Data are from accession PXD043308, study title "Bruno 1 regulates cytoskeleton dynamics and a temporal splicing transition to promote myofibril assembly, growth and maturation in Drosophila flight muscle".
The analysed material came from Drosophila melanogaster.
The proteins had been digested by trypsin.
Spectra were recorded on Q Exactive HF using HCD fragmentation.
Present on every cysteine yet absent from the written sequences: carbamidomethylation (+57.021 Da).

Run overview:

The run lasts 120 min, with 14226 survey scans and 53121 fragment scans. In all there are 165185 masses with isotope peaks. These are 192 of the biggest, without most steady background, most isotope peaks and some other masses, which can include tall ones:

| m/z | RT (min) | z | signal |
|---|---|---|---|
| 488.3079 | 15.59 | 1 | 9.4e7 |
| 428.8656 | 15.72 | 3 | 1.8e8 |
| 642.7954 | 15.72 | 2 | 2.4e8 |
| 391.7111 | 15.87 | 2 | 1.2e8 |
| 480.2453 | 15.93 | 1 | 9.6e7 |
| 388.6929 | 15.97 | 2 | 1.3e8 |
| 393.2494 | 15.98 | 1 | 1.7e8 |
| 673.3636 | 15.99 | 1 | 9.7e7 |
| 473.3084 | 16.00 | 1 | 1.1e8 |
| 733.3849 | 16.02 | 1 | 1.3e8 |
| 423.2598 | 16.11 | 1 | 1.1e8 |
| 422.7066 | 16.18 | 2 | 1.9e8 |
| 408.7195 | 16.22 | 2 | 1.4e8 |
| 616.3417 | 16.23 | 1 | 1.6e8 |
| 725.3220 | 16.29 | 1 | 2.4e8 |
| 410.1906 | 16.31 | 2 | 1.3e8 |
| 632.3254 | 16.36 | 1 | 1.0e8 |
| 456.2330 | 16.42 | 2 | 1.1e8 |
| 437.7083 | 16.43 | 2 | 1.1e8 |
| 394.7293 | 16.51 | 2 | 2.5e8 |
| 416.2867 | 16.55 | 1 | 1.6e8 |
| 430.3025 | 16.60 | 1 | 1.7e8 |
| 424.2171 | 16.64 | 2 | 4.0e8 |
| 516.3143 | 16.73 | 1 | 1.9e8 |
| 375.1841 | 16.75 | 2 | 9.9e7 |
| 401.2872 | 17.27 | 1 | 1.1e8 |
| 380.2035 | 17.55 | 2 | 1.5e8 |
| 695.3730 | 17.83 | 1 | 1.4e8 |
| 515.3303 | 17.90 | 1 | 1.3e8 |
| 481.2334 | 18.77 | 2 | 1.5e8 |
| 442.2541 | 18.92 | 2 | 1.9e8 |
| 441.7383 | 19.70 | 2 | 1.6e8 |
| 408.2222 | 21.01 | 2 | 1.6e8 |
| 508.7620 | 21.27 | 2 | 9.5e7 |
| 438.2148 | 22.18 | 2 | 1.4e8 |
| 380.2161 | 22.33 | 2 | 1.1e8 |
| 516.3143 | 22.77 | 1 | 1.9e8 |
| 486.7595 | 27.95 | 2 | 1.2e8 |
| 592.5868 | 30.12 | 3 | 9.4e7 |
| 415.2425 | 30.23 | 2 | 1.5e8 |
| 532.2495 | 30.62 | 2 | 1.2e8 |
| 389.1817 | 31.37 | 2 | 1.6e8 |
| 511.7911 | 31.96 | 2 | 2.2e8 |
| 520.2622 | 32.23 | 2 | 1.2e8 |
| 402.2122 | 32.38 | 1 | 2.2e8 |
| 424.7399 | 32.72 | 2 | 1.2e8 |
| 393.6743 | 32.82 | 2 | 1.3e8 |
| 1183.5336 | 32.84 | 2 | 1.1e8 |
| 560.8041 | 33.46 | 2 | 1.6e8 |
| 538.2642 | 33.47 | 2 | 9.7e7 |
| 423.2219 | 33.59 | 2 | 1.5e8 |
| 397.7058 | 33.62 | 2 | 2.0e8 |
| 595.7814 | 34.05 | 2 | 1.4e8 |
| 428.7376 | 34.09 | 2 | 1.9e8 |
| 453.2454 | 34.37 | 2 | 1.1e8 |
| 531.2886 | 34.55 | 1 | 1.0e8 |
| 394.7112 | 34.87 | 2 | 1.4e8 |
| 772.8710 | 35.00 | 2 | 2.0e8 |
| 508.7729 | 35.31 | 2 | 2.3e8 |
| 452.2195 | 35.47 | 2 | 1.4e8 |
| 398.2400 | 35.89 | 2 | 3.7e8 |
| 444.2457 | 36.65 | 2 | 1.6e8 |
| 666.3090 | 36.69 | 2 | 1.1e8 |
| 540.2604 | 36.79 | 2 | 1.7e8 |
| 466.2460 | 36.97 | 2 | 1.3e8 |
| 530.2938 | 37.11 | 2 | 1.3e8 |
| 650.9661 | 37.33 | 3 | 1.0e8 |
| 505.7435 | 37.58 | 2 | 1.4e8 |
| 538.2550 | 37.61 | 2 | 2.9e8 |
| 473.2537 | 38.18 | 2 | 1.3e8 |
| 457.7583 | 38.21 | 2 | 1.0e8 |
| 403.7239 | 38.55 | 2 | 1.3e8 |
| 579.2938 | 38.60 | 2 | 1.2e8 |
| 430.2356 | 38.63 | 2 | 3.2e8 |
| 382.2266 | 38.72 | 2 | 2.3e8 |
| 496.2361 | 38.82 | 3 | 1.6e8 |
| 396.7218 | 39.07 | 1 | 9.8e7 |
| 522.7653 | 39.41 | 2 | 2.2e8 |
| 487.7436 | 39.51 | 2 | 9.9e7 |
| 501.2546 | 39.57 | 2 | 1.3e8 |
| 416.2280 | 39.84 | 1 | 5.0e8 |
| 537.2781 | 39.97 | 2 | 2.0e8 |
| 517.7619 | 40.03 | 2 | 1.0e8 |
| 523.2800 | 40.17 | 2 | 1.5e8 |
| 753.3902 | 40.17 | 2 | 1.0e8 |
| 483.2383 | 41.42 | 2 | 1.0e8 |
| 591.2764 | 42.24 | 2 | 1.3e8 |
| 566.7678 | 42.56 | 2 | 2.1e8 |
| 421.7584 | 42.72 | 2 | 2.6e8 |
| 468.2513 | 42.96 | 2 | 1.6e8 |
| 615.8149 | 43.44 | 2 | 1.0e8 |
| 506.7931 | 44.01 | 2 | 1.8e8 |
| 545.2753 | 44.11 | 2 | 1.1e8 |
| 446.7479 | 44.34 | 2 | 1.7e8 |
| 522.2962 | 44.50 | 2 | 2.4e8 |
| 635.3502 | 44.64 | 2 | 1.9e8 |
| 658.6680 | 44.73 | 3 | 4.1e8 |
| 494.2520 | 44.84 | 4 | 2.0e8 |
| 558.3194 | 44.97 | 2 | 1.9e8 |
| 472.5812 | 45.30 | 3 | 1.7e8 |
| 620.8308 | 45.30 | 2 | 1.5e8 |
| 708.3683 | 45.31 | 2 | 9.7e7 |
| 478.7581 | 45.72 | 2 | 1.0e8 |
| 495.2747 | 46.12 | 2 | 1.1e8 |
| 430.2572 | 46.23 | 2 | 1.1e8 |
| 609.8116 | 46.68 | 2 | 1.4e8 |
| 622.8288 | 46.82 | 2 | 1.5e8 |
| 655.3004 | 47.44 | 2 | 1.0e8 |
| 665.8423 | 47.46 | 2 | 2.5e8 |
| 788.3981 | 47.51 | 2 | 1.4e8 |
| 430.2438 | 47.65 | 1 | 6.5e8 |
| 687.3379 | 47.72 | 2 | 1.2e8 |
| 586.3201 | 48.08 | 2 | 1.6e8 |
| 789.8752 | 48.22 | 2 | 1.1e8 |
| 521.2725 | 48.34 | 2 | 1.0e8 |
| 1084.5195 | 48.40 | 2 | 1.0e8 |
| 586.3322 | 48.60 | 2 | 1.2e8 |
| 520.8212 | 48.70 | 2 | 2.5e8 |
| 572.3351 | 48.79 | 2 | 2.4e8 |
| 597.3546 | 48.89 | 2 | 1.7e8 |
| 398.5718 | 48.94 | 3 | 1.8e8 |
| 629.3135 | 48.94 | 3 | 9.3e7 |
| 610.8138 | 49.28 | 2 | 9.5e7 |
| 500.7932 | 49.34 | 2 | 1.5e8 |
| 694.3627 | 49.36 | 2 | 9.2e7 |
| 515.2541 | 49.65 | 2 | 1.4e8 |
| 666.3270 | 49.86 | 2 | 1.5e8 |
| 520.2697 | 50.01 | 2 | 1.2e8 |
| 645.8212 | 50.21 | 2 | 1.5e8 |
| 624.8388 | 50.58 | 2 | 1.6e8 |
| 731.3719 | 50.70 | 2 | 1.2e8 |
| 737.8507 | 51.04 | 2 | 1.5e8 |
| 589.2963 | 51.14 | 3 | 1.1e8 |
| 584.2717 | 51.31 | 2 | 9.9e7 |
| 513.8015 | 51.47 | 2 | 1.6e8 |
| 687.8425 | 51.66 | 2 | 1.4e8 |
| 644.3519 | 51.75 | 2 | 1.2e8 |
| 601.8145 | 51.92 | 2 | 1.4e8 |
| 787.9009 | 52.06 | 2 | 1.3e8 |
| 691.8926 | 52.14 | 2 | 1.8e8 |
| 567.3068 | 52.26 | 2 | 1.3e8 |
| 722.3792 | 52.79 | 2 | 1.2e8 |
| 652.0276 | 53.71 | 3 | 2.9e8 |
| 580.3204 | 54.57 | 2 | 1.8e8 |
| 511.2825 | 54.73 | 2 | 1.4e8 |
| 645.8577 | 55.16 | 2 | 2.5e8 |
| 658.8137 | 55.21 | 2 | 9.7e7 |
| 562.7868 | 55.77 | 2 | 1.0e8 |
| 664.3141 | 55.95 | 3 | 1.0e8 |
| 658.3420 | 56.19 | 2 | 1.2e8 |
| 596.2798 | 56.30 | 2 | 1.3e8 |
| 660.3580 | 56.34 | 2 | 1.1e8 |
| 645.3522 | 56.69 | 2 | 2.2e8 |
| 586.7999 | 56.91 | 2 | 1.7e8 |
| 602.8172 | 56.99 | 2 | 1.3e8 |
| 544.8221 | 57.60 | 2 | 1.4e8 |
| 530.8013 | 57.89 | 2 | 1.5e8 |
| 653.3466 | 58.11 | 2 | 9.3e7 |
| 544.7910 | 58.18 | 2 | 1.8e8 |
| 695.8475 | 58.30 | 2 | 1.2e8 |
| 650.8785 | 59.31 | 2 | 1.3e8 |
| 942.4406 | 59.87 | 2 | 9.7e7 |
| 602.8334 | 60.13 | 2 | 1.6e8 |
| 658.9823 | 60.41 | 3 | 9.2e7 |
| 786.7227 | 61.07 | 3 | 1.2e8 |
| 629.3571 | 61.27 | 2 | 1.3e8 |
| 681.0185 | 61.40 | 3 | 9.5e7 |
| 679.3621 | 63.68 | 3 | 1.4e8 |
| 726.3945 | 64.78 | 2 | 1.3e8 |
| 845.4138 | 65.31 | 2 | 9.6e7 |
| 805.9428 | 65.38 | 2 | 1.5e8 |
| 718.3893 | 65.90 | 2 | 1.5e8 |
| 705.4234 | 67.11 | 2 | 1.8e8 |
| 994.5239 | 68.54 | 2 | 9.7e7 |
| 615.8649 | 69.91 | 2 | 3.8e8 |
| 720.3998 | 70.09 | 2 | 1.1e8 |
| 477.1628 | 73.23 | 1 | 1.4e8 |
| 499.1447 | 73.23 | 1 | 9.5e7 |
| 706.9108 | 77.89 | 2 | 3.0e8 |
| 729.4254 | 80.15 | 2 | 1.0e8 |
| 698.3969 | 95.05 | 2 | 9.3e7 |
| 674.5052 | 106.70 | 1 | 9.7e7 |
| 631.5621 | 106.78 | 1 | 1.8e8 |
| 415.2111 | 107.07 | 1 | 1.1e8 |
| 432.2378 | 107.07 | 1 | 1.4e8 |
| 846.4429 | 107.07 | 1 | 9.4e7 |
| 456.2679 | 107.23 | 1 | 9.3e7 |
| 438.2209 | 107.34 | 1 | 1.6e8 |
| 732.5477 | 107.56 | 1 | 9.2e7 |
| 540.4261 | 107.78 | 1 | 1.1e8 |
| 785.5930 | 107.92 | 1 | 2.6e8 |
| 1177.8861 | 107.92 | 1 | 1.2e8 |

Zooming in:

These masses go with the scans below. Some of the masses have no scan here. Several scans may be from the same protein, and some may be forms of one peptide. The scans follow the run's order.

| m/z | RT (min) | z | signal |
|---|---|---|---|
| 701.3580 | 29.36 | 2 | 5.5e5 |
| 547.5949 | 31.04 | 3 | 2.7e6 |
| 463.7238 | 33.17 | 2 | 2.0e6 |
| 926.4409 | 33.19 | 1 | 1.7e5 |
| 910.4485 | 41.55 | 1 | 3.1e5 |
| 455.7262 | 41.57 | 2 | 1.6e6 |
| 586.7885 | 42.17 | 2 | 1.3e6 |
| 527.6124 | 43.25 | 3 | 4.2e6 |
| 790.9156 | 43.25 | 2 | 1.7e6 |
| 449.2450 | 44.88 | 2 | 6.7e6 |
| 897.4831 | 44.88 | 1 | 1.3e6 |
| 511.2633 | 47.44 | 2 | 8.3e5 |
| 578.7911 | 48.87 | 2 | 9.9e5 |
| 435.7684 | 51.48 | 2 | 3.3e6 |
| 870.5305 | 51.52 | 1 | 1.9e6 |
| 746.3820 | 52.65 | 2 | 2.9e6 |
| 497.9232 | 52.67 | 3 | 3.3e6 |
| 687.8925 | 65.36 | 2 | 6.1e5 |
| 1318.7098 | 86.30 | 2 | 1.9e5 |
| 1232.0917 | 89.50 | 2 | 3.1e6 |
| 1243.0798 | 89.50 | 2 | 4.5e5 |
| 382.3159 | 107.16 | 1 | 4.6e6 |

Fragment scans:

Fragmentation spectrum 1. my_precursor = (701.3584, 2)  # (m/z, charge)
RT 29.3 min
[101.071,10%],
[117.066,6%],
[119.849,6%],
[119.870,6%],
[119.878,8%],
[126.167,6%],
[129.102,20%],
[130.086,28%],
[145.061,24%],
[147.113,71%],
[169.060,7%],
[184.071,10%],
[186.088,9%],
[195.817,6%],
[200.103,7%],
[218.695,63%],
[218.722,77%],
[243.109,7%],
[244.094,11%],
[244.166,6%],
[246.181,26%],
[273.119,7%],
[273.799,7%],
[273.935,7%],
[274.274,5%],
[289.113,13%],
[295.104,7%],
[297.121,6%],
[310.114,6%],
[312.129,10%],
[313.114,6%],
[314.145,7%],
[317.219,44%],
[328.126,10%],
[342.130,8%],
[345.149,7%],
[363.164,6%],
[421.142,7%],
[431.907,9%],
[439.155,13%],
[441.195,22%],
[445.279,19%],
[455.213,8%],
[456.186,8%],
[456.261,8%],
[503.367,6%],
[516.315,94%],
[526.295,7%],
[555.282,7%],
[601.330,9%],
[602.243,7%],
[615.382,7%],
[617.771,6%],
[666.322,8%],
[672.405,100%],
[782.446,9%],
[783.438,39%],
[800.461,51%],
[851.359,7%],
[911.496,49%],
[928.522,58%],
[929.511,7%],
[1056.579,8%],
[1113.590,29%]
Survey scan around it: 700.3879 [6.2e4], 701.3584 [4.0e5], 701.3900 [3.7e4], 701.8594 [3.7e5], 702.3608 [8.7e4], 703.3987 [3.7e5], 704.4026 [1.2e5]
ID: GSGSGQQQGVAQAVK
Match confidence: high
Runners-up: nothing close
Protein: GH16740p (GstT4, Q8MRM0)
Fragment matches: 672.405 = y7, 516.315 = y5, 147.113 = y1, 928.522 = y9, 800.461 = y8, 911.496 = y9-17, 317.219 = y3, 783.438 = y8-17, 1113.590 = y11, 130.086 = y1-17, 246.181 = y2, 145.061 = b2, 129.102 = y1-18, 445.279 = y4, 289.113 = b4, 184.071 = b3-18, 328.126 = b5-18, 101.071 = immonium Q, 186.088 = int GQ, 456.186 = b6-18, 1056.579 = y10, 615.382 = y6, 200.103 = int AQ, 273.119 = int SGQ, 314.145 = int GQQ, 117.066 = a2

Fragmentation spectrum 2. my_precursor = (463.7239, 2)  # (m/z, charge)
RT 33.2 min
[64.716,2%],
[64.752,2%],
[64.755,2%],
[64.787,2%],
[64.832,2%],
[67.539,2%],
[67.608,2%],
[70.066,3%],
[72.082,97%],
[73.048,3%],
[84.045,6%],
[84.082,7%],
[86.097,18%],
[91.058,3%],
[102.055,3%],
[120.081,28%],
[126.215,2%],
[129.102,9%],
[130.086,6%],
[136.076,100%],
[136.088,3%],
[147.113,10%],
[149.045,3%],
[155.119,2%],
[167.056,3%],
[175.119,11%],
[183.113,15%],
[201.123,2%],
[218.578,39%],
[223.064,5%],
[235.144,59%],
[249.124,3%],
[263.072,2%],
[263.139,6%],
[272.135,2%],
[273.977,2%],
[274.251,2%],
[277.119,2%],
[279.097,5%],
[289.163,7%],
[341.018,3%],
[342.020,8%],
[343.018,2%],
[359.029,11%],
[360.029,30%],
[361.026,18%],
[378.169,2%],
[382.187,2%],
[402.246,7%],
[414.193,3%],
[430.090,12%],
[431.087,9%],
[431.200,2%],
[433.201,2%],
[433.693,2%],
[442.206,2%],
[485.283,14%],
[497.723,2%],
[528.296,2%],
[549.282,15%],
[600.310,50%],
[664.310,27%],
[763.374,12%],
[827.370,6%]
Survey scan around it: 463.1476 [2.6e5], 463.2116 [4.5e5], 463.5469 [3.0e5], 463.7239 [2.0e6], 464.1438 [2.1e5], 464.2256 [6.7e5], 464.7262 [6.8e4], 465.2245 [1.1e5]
ID: VYDM(+15.99)INR
Match confidence: high
Runners-up: nothing close
Protein: Eukaryotic initiation factor 4A (eIF4A, Q02748)
Fragment matches: 136.076 = immonium Y, 72.082 = immonium V, 235.144 = a2, 600.310 = y5-64, 664.310 = y5, 86.097 = immonium L/I, 549.282 = y4, 485.283 = y4-64, 763.374 = y6-64, 175.119 = y1, 402.246 = y3, 289.163 = y2, 263.139 = b2, 827.370 = y6, 279.097 = int YD, 414.193 = y6^2, 378.169 = b3, 272.135 = y2-17, 263.072 = int DM(+15.99)

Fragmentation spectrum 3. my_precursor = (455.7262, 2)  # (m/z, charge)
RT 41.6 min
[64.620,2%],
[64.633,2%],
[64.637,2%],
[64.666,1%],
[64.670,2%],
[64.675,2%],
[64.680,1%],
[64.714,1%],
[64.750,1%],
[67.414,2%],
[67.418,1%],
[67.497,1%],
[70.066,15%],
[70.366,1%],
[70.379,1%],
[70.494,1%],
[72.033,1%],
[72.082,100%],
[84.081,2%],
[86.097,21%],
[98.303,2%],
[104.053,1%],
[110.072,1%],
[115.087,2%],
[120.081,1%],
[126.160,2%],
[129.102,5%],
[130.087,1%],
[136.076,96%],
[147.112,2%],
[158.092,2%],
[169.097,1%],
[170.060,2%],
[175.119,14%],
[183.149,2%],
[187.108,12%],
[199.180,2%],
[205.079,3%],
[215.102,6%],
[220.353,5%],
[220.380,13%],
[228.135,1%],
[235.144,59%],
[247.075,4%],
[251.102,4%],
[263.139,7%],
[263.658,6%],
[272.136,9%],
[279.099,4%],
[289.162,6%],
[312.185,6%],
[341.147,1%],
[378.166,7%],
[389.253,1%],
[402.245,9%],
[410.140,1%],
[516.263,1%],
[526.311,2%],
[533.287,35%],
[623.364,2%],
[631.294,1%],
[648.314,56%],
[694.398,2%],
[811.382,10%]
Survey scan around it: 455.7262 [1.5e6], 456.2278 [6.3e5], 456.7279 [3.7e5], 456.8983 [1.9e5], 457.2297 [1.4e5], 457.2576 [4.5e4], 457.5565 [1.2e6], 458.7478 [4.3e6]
Against scan 2, the neutral mass is about 16.00 Da lighter. The peaks in common include scan 2's b2, b3, y1, y2 and y3. Shifted by that mass: that scan's y4 to 533.287, y5 to 648.314, y6 to 811.382.
ID: VYDMINR
Match confidence: high
Runners-up: nothing close
Protein: Eukaryotic initiation factor 4A (eIF4A, Q02748)
Fragment matches: 72.082 = immonium V, 136.076 = immonium Y, 235.144 = a2, 648.314 = y5, 533.287 = y4, 86.097 = immonium L/I, 175.119 = y1, 811.382 = y6, 402.245 = y3, 272.136 = y2-17, 378.166 = b3, 263.139 = b2, 289.162 = y2, 279.099 = int YD, 251.102 = int YD-28, 247.075 = int DM, 158.092 = y1-17, 410.140 = int YDM, 516.263 = y4-17, 104.053 = immonium M, 228.135 = int IN, 631.294 = y5-17

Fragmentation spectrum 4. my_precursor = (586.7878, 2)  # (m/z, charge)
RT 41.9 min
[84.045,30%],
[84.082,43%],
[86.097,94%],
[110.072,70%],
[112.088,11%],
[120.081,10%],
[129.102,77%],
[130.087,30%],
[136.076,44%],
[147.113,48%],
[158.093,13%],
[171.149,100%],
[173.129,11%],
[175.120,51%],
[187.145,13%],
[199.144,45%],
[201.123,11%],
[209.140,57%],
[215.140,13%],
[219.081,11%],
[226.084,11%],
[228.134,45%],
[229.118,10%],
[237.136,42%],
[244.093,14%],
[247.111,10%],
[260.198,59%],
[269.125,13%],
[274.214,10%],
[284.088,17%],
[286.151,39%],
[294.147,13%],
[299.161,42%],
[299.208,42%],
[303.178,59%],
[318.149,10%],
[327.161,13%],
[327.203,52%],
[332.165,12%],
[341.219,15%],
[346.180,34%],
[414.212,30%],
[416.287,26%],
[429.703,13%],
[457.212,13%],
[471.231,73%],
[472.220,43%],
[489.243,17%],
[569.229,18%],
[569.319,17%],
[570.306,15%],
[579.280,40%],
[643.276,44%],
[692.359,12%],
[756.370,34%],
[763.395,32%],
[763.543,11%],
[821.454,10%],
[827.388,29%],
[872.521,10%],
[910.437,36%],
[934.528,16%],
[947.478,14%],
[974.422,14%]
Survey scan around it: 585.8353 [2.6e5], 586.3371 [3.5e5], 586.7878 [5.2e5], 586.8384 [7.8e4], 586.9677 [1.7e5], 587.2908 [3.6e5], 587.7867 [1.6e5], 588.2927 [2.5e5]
ID: VVM(+15.99)ALGEYM(+15.99)K
Match confidence: high
Runners-up: nothing close
Protein: Eukaryotic initiation factor 4A (eIF4A, Q02748)
Fragment matches: 171.149 = a2, 86.097 = immonium L/I, 129.102 = y1-18, 147.113 = y1, 199.144 = b2, 136.076 = immonium Y, 643.276 = y5, 84.082 = immonium K-17, 579.280 = y5-64, 910.437 = y8-64, 346.180 = b3, 756.370 = y6, 763.395 = y7-64, 84.045 = immonium E-18, 130.087 = y1-17, 827.388 = y7, 569.229 = y4-17, 569.319 = b6-18, 974.422 = y8, 457.212 = y3, 294.147 = y2, 692.359 = y6-64, 332.165 = int M(+15.99)AL, 318.149 = int VM(+15.99)A

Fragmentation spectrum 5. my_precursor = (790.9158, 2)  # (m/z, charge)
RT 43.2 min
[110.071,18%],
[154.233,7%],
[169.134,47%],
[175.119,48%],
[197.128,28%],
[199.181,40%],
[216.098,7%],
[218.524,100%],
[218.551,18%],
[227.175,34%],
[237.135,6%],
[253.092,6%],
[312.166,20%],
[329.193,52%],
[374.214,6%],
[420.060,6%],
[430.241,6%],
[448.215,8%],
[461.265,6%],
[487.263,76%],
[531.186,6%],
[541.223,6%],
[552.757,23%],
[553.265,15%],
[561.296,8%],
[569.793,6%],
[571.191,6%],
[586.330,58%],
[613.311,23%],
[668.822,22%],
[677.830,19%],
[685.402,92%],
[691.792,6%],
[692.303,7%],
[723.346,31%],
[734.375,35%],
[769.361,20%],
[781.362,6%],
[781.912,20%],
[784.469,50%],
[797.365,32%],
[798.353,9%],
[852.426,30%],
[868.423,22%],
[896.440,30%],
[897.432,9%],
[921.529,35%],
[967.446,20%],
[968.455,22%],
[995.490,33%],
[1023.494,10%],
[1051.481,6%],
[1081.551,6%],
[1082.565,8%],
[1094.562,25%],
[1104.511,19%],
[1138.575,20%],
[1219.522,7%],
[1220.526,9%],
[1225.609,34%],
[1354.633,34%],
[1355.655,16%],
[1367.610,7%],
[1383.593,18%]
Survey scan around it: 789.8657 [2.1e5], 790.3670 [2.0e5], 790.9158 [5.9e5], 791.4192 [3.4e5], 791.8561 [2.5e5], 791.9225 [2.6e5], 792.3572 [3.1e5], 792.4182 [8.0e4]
ID: ILESGCHVVVGTPGR
Match confidence: high
Runners-up: nothing close
Protein: Eukaryotic initiation factor 4A (eIF4A, Q02748)
Fragment matches: 685.402 = y7, 487.263 = y5, 586.330 = y6, 329.193 = y3, 784.469 = y8, 175.119 = y1, 199.181 = a2, 734.375 = y14^2, 921.529 = y9, 227.175 = b2, 1354.633 = y13, 1225.609 = y12, 995.490 = b9, 797.365 = b7, 896.440 = b8, 1094.562 = b10, 613.311 = y12^2, 668.822 = y13-18^2, 781.912 = precursor-18^2, 769.361 = a7, 1138.575 = y11, 312.166 = y3-17, 677.830 = y13^2, 110.071 = immonium H, 461.265 = y9^2, 1081.551 = y10, 237.135 = int HV, 430.241 = y4, 569.793 = y11^2

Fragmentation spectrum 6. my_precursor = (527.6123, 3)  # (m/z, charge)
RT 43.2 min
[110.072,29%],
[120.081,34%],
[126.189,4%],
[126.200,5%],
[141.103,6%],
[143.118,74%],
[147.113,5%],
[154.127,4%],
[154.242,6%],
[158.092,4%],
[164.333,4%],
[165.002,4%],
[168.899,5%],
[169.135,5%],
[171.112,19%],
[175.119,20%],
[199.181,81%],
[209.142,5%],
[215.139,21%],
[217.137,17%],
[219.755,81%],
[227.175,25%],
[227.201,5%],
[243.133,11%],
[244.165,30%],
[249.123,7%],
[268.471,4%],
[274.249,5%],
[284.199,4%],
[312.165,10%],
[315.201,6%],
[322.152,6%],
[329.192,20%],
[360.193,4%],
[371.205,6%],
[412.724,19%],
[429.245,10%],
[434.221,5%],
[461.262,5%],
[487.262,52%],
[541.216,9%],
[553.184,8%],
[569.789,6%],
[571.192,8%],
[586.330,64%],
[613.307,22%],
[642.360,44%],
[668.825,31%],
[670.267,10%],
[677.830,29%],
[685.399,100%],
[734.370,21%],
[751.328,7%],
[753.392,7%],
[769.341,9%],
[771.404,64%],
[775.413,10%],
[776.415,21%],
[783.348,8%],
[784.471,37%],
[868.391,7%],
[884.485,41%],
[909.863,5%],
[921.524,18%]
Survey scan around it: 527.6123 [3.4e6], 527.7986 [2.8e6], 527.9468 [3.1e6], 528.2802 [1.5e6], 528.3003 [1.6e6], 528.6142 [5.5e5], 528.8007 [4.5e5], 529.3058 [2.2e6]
Same neutral mass as scan 5, in a different charge state and at about the same time. Shared peaks include scan 5's y7, y8, y9, y9^2, y11^2, y12^2, y13^2 and y14^2.
ID: ILESGCHVVVGTPGR
Match confidence: high
Runners-up: nothing close
Protein: Eukaryotic initiation factor 4A (eIF4A, Q02748)
Fragment matches: 685.399 = y7, 199.181 = a2, 586.330 = y6, 487.262 = y5, 784.471 = y8, 668.825 = y13-18^2, 110.072 = immonium H, 677.830 = y13^2, 227.175 = b2, 613.307 = y12^2, 215.139 = int LE-28, 734.370 = y14^2, 329.192 = y3, 175.119 = y1, 921.524 = y9, 243.133 = int LE, 312.165 = y3-17, 569.789 = y11^2, 461.262 = y9^2, 158.092 = y1-17

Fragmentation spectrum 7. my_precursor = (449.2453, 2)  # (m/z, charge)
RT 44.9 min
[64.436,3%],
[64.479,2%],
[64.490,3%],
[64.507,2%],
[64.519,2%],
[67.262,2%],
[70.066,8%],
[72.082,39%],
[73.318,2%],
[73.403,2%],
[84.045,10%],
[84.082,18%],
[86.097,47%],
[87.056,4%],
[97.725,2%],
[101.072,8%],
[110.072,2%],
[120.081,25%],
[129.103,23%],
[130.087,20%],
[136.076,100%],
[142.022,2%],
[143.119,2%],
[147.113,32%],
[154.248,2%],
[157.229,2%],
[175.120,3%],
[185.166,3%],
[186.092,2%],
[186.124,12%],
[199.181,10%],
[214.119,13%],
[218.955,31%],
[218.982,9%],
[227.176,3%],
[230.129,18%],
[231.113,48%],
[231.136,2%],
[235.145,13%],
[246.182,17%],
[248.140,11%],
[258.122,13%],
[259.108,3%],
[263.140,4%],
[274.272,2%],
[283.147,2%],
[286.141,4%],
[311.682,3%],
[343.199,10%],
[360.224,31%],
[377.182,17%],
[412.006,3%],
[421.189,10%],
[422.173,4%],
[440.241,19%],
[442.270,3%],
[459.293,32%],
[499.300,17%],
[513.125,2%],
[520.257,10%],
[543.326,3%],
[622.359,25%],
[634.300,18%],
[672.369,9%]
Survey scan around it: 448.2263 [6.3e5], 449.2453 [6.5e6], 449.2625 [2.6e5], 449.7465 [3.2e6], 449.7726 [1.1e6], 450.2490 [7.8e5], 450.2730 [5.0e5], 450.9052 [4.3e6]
ID: QFYVNVK
Match confidence: high
Runners-up: nothing close
Protein: Eukaryotic initiation factor 4A (eIF4A, Q02748)
Fragment matches: 136.076 = immonium Y, 72.082 = immonium V, 147.113 = y1, 459.293 = y4, 360.224 = y3, 120.081 = immonium F, 622.359 = y5, 129.103 = y1-18, 130.087 = y1-17, 440.241 = precursor-18^2, 634.300 = b5-18, 84.082 = immonium K-17, 377.182 = int YVN, 246.182 = y2, 214.119 = int VN, 235.145 = int YV-28, 258.122 = b2-18, 186.124 = int VN-28, 248.140 = a2, 421.189 = b3-18, 343.199 = y3-17, 84.045 = immonium Q-17, 520.257 = b4-18, 101.072 = a1, 263.140 = int YV, 422.173 = b3-17, 87.056 = immonium N, 259.108 = b2-17, 442.270 = y4-17, 311.682 = y5^2

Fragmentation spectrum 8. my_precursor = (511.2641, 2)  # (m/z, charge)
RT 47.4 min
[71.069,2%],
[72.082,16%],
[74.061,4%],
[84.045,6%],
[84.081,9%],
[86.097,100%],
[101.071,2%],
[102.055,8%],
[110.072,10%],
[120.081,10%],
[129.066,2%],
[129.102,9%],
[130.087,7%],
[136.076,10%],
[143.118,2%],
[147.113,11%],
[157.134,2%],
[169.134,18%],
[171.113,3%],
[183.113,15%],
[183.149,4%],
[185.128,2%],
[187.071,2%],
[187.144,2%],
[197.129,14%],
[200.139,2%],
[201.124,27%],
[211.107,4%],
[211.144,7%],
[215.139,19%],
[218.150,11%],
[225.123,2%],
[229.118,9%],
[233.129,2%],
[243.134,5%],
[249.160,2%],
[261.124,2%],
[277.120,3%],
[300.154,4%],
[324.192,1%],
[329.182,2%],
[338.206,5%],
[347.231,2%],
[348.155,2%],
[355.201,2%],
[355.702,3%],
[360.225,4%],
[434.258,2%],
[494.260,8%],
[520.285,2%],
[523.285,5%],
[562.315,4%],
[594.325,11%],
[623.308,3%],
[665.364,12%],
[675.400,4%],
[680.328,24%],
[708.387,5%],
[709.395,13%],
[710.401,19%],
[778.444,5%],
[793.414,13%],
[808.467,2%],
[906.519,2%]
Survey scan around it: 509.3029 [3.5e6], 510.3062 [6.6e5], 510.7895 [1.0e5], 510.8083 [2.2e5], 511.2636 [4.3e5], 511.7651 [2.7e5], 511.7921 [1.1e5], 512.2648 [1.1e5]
ID: EVLGEFEAK
Match confidence: high
Runners-up: nothing close
Protein: GH16740p (GstT4, Q8MRM0)
Fragment matches: 86.097 = immonium L/I, 201.124 = a2, 680.328 = y6, 72.082 = immonium V, 793.414 = y7, 147.113 = y1, 218.150 = y2, 120.081 = immonium F, 129.102 = y1-18, 84.081 = immonium K-17, 229.118 = b2, 494.260 = y4, 102.055 = a1, 130.087 = y1-17, 84.045 = immonium E-18, 300.154 = int LGE, 211.107 = b2-18, 623.308 = y5, 171.113 = int LG, 277.120 = int EF, 187.071 = int GE, 329.182 = y3-18, 200.139 = y2-18, 348.155 = int FEA, 143.118 = int LG-28, 324.192 = b3-18

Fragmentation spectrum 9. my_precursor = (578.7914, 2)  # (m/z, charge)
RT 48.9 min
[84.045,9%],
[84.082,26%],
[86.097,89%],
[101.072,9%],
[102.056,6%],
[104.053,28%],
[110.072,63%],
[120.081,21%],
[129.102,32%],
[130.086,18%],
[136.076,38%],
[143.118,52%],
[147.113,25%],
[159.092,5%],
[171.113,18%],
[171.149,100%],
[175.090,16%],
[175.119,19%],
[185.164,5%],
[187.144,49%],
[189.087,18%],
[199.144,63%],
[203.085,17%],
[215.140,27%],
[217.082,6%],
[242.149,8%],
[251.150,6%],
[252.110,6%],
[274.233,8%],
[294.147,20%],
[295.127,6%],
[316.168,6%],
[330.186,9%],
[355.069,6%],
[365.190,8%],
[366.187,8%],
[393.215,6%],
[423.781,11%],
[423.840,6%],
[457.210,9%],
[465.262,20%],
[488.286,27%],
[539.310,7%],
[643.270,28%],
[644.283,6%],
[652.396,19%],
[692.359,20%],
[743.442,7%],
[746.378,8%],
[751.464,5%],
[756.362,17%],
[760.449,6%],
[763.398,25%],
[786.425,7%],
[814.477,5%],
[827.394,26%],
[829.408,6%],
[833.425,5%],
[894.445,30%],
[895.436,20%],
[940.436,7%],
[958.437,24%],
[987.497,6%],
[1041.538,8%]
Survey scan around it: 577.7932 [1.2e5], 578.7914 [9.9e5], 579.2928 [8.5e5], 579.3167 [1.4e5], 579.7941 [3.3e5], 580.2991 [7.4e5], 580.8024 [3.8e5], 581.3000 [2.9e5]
Against scan 4, the neutral mass is about 15.99 Da lighter. The peaks in common include scan 4's b2, y1, y2, y3, y5, y6 and y7. Shifted by that mass: that scan's b3 to 330.186, y8 to 958.437.
ID: VVMALGEYM(+15.99)K
Match confidence: high
Runners-up: nothing close
Protein: Eukaryotic initiation factor 4A (eIF4A, Q02748)
Fragment matches: 171.149 = a2, 86.097 = immonium L/I, 199.144 = b2, 143.118 = int LG-28, 136.076 = immonium Y, 129.102 = y1-18, 894.445 = y8-64, 104.053 = immonium M, 643.270 = y5, 827.394 = y7, 84.082 = immonium K-17, 147.113 = y1, 763.398 = y7-64, 958.437 = y8, 692.359 = y6-64, 294.147 = y2, 171.113 = int LG, 130.086 = y1-17, 756.362 = y6, 203.085 = int MA, 175.090 = int MA-28, 330.186 = b3, 84.045 = immonium E-18, 457.210 = y3, 242.149 = int ALG, 940.436 = y8-18, 393.215 = y3-64, 316.168 = int MAL, 102.056 = immonium E

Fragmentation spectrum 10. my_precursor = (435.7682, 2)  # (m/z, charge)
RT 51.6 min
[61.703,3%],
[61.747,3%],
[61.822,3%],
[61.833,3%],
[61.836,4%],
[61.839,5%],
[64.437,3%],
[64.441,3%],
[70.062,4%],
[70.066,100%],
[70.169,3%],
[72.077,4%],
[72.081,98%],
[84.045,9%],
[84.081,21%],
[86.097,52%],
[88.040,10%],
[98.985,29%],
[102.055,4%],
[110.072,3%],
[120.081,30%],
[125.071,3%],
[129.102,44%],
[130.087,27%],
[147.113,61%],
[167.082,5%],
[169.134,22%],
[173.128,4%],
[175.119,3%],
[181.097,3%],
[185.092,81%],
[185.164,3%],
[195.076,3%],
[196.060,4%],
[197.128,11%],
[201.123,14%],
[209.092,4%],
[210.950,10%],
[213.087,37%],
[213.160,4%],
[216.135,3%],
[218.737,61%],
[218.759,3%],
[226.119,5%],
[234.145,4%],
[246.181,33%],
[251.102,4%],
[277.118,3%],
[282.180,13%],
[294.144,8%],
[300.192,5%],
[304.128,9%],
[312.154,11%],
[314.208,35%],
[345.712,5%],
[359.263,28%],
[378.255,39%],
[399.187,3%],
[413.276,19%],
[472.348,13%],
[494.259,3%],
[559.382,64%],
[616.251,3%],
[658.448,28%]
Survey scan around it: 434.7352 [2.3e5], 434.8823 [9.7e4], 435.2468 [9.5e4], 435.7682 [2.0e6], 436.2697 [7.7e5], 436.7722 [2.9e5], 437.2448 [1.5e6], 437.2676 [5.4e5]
ID: DPVSILVK
Match confidence: high
Runners-up: nothing close
Protein: Eukaryotic initiation factor 4A (eIF4A, Q02748)
Fragment matches: 70.066 = immonium P, 72.081 = immonium V, 185.092 = a2, 559.382 = y5, 147.113 = y1, 86.097 = immonium L/I, 129.102 = y1-18, 378.255 = y7^2, 213.087 = b2, 314.208 = int SIL, 246.181 = y2, 359.263 = y3, 658.448 = y6, 130.087 = y1-17, 169.134 = int PV-28, 84.081 = immonium K-17, 413.276 = int VSIL, 201.123 = int SI, 282.180 = int VSI-18, 472.348 = y4, 197.128 = int PV, 312.154 = b3, 88.040 = a1, 294.144 = b3-18, 300.192 = int VSI, 173.128 = int SI-28, 213.160 = int LV, 494.259 = b5-18, 195.076 = b2-18, 185.164 = int LV-28, 399.187 = b4

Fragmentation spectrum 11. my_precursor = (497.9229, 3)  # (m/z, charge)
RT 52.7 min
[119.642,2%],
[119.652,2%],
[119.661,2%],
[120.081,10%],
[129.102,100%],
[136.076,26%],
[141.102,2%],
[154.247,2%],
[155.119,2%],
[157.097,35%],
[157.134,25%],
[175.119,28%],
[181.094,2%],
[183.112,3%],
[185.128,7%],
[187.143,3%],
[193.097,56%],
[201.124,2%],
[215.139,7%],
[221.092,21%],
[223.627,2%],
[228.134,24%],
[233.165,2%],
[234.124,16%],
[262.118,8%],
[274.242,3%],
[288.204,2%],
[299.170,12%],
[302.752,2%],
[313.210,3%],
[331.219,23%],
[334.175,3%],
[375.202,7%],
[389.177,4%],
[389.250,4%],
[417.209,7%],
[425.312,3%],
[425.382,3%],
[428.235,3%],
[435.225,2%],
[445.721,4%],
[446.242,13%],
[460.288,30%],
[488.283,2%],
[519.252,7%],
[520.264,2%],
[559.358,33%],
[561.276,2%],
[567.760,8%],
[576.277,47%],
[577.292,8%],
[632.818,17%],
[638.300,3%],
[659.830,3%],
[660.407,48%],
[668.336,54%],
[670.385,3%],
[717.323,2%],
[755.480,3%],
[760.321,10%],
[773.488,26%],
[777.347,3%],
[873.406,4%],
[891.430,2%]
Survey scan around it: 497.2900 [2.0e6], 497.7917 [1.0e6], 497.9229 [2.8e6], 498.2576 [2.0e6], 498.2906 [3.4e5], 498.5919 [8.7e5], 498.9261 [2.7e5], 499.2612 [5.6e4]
ID: GVAINFITDDDRR
Match confidence: high
Runners-up: nothing close
Protein: Eukaryotic initiation factor 4A (eIF4A, Q02748)
Fragment matches: 129.102 = a2, 668.336 = y11^2, 576.277 = y9^2, 157.097 = b2, 175.119 = y1, 157.134 = int AI-28, 228.134 = b3, 331.219 = y2, 632.818 = y10^2, 234.124 = int NF-28, 446.242 = y3, 299.170 = int AIN, 120.081 = immonium F, 760.321 = y6-17, 262.118 = int NF, 567.760 = y9-17^2, 519.252 = y8^2, 215.139 = int IT, 375.202 = int INF, 185.128 = int AI, 445.721 = y7^2, 873.406 = y7-17, 389.177 = y6^2, 659.830 = y11-17^2, 313.210 = y2-18, 777.347 = y6, 187.143 = int IT-28, 428.235 = y3-18, 223.627 = y3^2, 561.276 = y4
Likely also present: GYLTVATLR, charge 2, m/z 497.29; its peaks: 221.092 = b2, 288.204 = y2, 334.175 = b3, 389.250 = y3, 435.225 = b4, 460.288 = y4, 559.358 = y5, 660.407 = y6, 773.488 = y7

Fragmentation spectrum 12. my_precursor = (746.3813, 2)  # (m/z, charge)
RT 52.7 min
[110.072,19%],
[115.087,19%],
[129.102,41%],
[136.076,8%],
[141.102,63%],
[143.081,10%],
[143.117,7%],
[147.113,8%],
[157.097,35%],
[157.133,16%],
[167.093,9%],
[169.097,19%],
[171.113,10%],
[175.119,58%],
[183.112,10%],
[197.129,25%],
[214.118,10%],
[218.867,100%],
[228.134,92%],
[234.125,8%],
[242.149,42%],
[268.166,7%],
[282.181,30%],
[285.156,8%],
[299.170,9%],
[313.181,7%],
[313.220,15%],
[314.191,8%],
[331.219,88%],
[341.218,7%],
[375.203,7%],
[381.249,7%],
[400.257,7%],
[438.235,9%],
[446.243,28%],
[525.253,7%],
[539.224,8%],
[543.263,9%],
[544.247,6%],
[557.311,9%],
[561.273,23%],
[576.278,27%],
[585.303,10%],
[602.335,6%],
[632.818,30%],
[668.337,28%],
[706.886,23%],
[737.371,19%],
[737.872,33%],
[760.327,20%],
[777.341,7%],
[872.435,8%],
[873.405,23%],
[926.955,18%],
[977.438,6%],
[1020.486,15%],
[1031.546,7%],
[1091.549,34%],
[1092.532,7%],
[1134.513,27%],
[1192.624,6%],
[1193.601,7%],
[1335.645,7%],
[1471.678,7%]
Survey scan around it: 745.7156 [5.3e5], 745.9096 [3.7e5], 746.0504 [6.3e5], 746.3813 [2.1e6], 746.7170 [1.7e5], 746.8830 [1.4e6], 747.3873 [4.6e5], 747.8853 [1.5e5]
Same neutral mass as scan 11, at another charge and at about the same time. Shared peaks include scan 11's y1, y2, y3, y4, y6, y9^2, y10^2 and y11^2.
ID: GVAINFITDDDRR
Match confidence: high
Runners-up: nothing close
Protein: Eukaryotic initiation factor 4A (eIF4A, Q02748)
Fragment matches: 228.134 = b3, 331.219 = y2, 175.119 = y1, 129.102 = a2, 157.097 = b2, 737.872 = precursor-17^2, 632.818 = y10^2, 668.337 = y11^2, 446.243 = y3, 576.278 = y9^2, 1134.513 = y9-17, 873.405 = y7-17, 561.273 = y4, 760.327 = y6-17, 737.371 = precursor-18^2, 171.113 = int VA, 585.303 = b6-17, 543.263 = y4-18, 438.235 = b5-17, 299.170 = int AIN, 314.191 = y2-17, 375.203 = int INF, 341.218 = b4, 143.117 = int VA-28, 777.341 = y6, 602.335 = b6, 544.247 = y4-17

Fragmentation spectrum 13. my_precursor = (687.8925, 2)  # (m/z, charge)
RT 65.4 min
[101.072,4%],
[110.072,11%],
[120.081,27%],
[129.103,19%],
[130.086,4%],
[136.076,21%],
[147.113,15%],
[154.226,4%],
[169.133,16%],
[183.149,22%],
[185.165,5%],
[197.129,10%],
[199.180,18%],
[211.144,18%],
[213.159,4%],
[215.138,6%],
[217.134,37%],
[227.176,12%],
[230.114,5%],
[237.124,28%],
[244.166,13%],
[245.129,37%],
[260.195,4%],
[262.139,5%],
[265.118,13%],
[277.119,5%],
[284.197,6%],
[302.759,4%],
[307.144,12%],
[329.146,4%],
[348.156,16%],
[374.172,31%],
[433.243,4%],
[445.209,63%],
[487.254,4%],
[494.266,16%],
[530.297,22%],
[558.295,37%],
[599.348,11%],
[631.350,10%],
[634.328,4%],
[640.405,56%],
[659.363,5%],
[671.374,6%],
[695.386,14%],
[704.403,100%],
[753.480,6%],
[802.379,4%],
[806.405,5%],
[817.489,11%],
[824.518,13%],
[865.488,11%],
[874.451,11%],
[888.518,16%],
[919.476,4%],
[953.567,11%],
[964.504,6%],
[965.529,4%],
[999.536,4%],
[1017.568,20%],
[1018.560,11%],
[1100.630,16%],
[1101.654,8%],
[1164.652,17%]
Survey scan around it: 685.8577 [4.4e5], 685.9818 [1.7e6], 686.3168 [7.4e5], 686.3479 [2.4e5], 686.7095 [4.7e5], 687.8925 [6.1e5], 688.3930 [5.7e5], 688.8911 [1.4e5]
ID: IPFEAIPISM(+15.99)LK
Match confidence: high
Runners-up: nothing close
Protein: GH16740p (GstT4, Q8MRM0)
Fragment matches: 704.403 = y6, 445.209 = int PFEA, 640.405 = y6-64, 558.295 = b5, 374.172 = int PFE, 120.081 = immonium F, 183.149 = a2, 530.297 = a5, 1017.568 = y9, 129.103 = y1-18, 211.144 = b2, 1164.652 = y10, 348.156 = int FEA, 888.518 = y8, 1100.630 = y10-64, 494.266 = y4, 147.113 = y1, 953.567 = y9-64, 599.348 = y11-64^2, 817.489 = y7, 631.350 = y11^2, 671.374 = b6, 487.254 = b4, 130.086 = y1-17, 260.195 = y2

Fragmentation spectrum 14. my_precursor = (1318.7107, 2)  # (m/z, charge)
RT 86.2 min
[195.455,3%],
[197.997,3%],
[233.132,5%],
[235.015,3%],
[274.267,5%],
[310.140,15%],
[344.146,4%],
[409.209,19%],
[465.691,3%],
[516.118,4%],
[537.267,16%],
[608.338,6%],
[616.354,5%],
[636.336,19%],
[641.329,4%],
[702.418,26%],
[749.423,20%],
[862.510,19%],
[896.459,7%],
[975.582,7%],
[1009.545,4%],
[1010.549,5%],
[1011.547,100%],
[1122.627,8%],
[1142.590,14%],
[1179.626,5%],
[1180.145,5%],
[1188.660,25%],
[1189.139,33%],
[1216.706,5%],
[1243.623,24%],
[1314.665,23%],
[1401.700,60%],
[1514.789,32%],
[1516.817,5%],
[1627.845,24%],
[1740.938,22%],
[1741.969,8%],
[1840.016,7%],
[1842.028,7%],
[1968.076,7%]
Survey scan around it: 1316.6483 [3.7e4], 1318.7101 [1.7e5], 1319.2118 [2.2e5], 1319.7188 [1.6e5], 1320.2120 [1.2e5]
ID: M(+15.99)LPPDVQVILLSATMPPDVLEVSR
Match confidence: high
Runners-up: nothing close
Protein: Eukaryotic initiation factor 4A (eIF4A, Q02748)
Fragment matches: 1011.547 = y9, 1401.700 = y13, 1514.789 = y14, 702.418 = y6, 1188.660 = y22^2, 1243.623 = y11, 1627.845 = y15, 1314.665 = y12, 1740.938 = y16, 636.336 = int PPDVQV, 409.209 = int PPDV, 537.267 = int PPDVQ, 310.140 = int PPD, 1142.590 = y10, 1122.627 = b10, 896.459 = b8, 1968.076 = y18, 1840.016 = y17, 233.132 = a2, 1010.549 = b9 13C, 1180.145 = y22-17^2, 1179.626 = y22-18^2, 1009.545 = b9

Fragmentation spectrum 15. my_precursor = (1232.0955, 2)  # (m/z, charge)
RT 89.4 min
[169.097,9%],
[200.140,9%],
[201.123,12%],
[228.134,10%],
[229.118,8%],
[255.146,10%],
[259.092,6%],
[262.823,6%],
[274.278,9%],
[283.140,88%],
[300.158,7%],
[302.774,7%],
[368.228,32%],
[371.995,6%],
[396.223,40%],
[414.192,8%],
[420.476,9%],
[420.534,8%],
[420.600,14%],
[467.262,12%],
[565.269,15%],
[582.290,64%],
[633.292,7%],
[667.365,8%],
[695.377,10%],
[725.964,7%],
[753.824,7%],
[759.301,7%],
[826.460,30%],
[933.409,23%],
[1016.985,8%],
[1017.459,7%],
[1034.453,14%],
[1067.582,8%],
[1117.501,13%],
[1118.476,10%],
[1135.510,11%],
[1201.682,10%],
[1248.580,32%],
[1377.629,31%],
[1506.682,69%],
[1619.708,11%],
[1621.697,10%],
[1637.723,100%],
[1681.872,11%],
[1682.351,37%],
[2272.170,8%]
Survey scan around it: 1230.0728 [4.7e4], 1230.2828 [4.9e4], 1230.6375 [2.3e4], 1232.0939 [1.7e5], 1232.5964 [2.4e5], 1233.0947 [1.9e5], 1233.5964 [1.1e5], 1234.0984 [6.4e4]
ID: DIEQFYHTTIEEMPANIADLI
Match confidence: high
Runners-up: nothing close
Protein: Eukaryotic initiation factor 4A (eIF4A, Q02748)
Fragment matches: 1637.723 = b13, 283.140 = int PAN, 1506.682 = b12, 582.290 = int PANIAD, 396.223 = int PANI, 1248.580 = b10, 1377.629 = b11, 826.460 = y8, 933.409 = b7, 1034.453 = b8, 1117.501 = b9-18, 201.123 = a2, 467.262 = int PANIA, 1619.708 = b13-18, 1135.510 = b9, 1118.476 = b9-17, 228.134 = int NI, 169.097 = int PA, 200.140 = int NI-28, 229.118 = b2, 1016.985 = b17^2, 300.158 = int IAD, 633.292 = b5, 259.092 = int EE

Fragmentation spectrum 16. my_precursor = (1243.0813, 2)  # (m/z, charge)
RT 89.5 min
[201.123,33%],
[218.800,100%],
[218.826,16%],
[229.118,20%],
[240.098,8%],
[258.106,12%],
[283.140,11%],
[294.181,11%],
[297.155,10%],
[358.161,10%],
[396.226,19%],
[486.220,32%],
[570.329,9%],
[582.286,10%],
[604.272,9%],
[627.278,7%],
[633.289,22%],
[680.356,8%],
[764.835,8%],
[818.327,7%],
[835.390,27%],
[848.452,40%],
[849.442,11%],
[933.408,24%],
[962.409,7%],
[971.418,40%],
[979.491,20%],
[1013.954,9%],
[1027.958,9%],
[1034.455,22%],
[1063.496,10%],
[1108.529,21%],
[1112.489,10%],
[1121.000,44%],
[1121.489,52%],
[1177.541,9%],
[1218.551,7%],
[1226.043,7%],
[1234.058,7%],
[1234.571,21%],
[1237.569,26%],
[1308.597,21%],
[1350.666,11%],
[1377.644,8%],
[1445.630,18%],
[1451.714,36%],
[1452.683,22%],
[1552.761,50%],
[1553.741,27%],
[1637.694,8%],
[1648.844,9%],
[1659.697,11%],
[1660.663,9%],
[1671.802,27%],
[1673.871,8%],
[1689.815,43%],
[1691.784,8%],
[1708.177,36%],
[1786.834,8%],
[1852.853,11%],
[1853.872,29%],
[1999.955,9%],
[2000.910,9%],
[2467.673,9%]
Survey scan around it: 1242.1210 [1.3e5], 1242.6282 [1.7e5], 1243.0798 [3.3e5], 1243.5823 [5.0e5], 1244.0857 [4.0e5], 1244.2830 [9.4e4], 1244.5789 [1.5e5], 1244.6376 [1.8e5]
ID: no peptide assigned

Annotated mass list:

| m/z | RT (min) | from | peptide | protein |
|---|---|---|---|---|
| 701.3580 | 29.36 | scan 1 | GSGSGQQQGVAQAVK | GstT4 |
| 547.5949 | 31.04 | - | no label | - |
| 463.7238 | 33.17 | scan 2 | VYDM(+15.99)INR | eIF4A |
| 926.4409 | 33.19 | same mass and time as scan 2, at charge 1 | VYDM(+15.99)INR | eIF4A |
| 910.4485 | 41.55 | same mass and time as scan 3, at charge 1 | VYDMINR | eIF4A |
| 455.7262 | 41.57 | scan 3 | VYDMINR | eIF4A |
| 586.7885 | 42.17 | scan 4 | VVM(+15.99)ALGEYM(+15.99)K | eIF4A |
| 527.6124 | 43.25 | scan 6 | ILESGCHVVVGTPGR | eIF4A |
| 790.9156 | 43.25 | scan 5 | ILESGCHVVVGTPGR | eIF4A |
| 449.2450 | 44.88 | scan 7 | QFYVNVK | eIF4A |
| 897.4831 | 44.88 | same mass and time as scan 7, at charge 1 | QFYVNVK | eIF4A |
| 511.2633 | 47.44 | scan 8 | EVLGEFEAK | GstT4 |
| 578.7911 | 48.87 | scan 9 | VVMALGEYM(+15.99)K | eIF4A |
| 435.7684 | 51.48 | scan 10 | DPVSILVK | eIF4A |
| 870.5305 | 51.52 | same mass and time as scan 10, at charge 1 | DPVSILVK | eIF4A |
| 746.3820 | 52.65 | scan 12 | GVAINFITDDDRR | eIF4A |
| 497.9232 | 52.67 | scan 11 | GVAINFITDDDRR | eIF4A |
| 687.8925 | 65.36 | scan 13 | IPFEAIPISM(+15.99)LK | GstT4 |
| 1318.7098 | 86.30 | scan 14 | M(+15.99)LPPDVQVILLSATMPPDVLEVSR | eIF4A |
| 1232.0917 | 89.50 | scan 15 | DIEQFYHTTIEEMPANIADLI | eIF4A |
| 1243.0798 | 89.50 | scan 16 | no label | - |
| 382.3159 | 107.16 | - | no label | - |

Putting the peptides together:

- Scans 1, 8 and 13: 3 peptides of GH16740p (GstT4, Q8MRM0). These scans cover residues 28-39, 211-219 and 222-236 of its 237 residues.
- Scans 2, 3, 4, 5, 6, 7, 9, 10, 11, 12, 14 and 15: 8 peptides of Eukaryotic initiation factor 4A (eIF4A, Q02748). These scans cover residues 117-126, 144-165, 199-222, 227-234, 245-251, 367-379 and 383-403 of its 403 residues.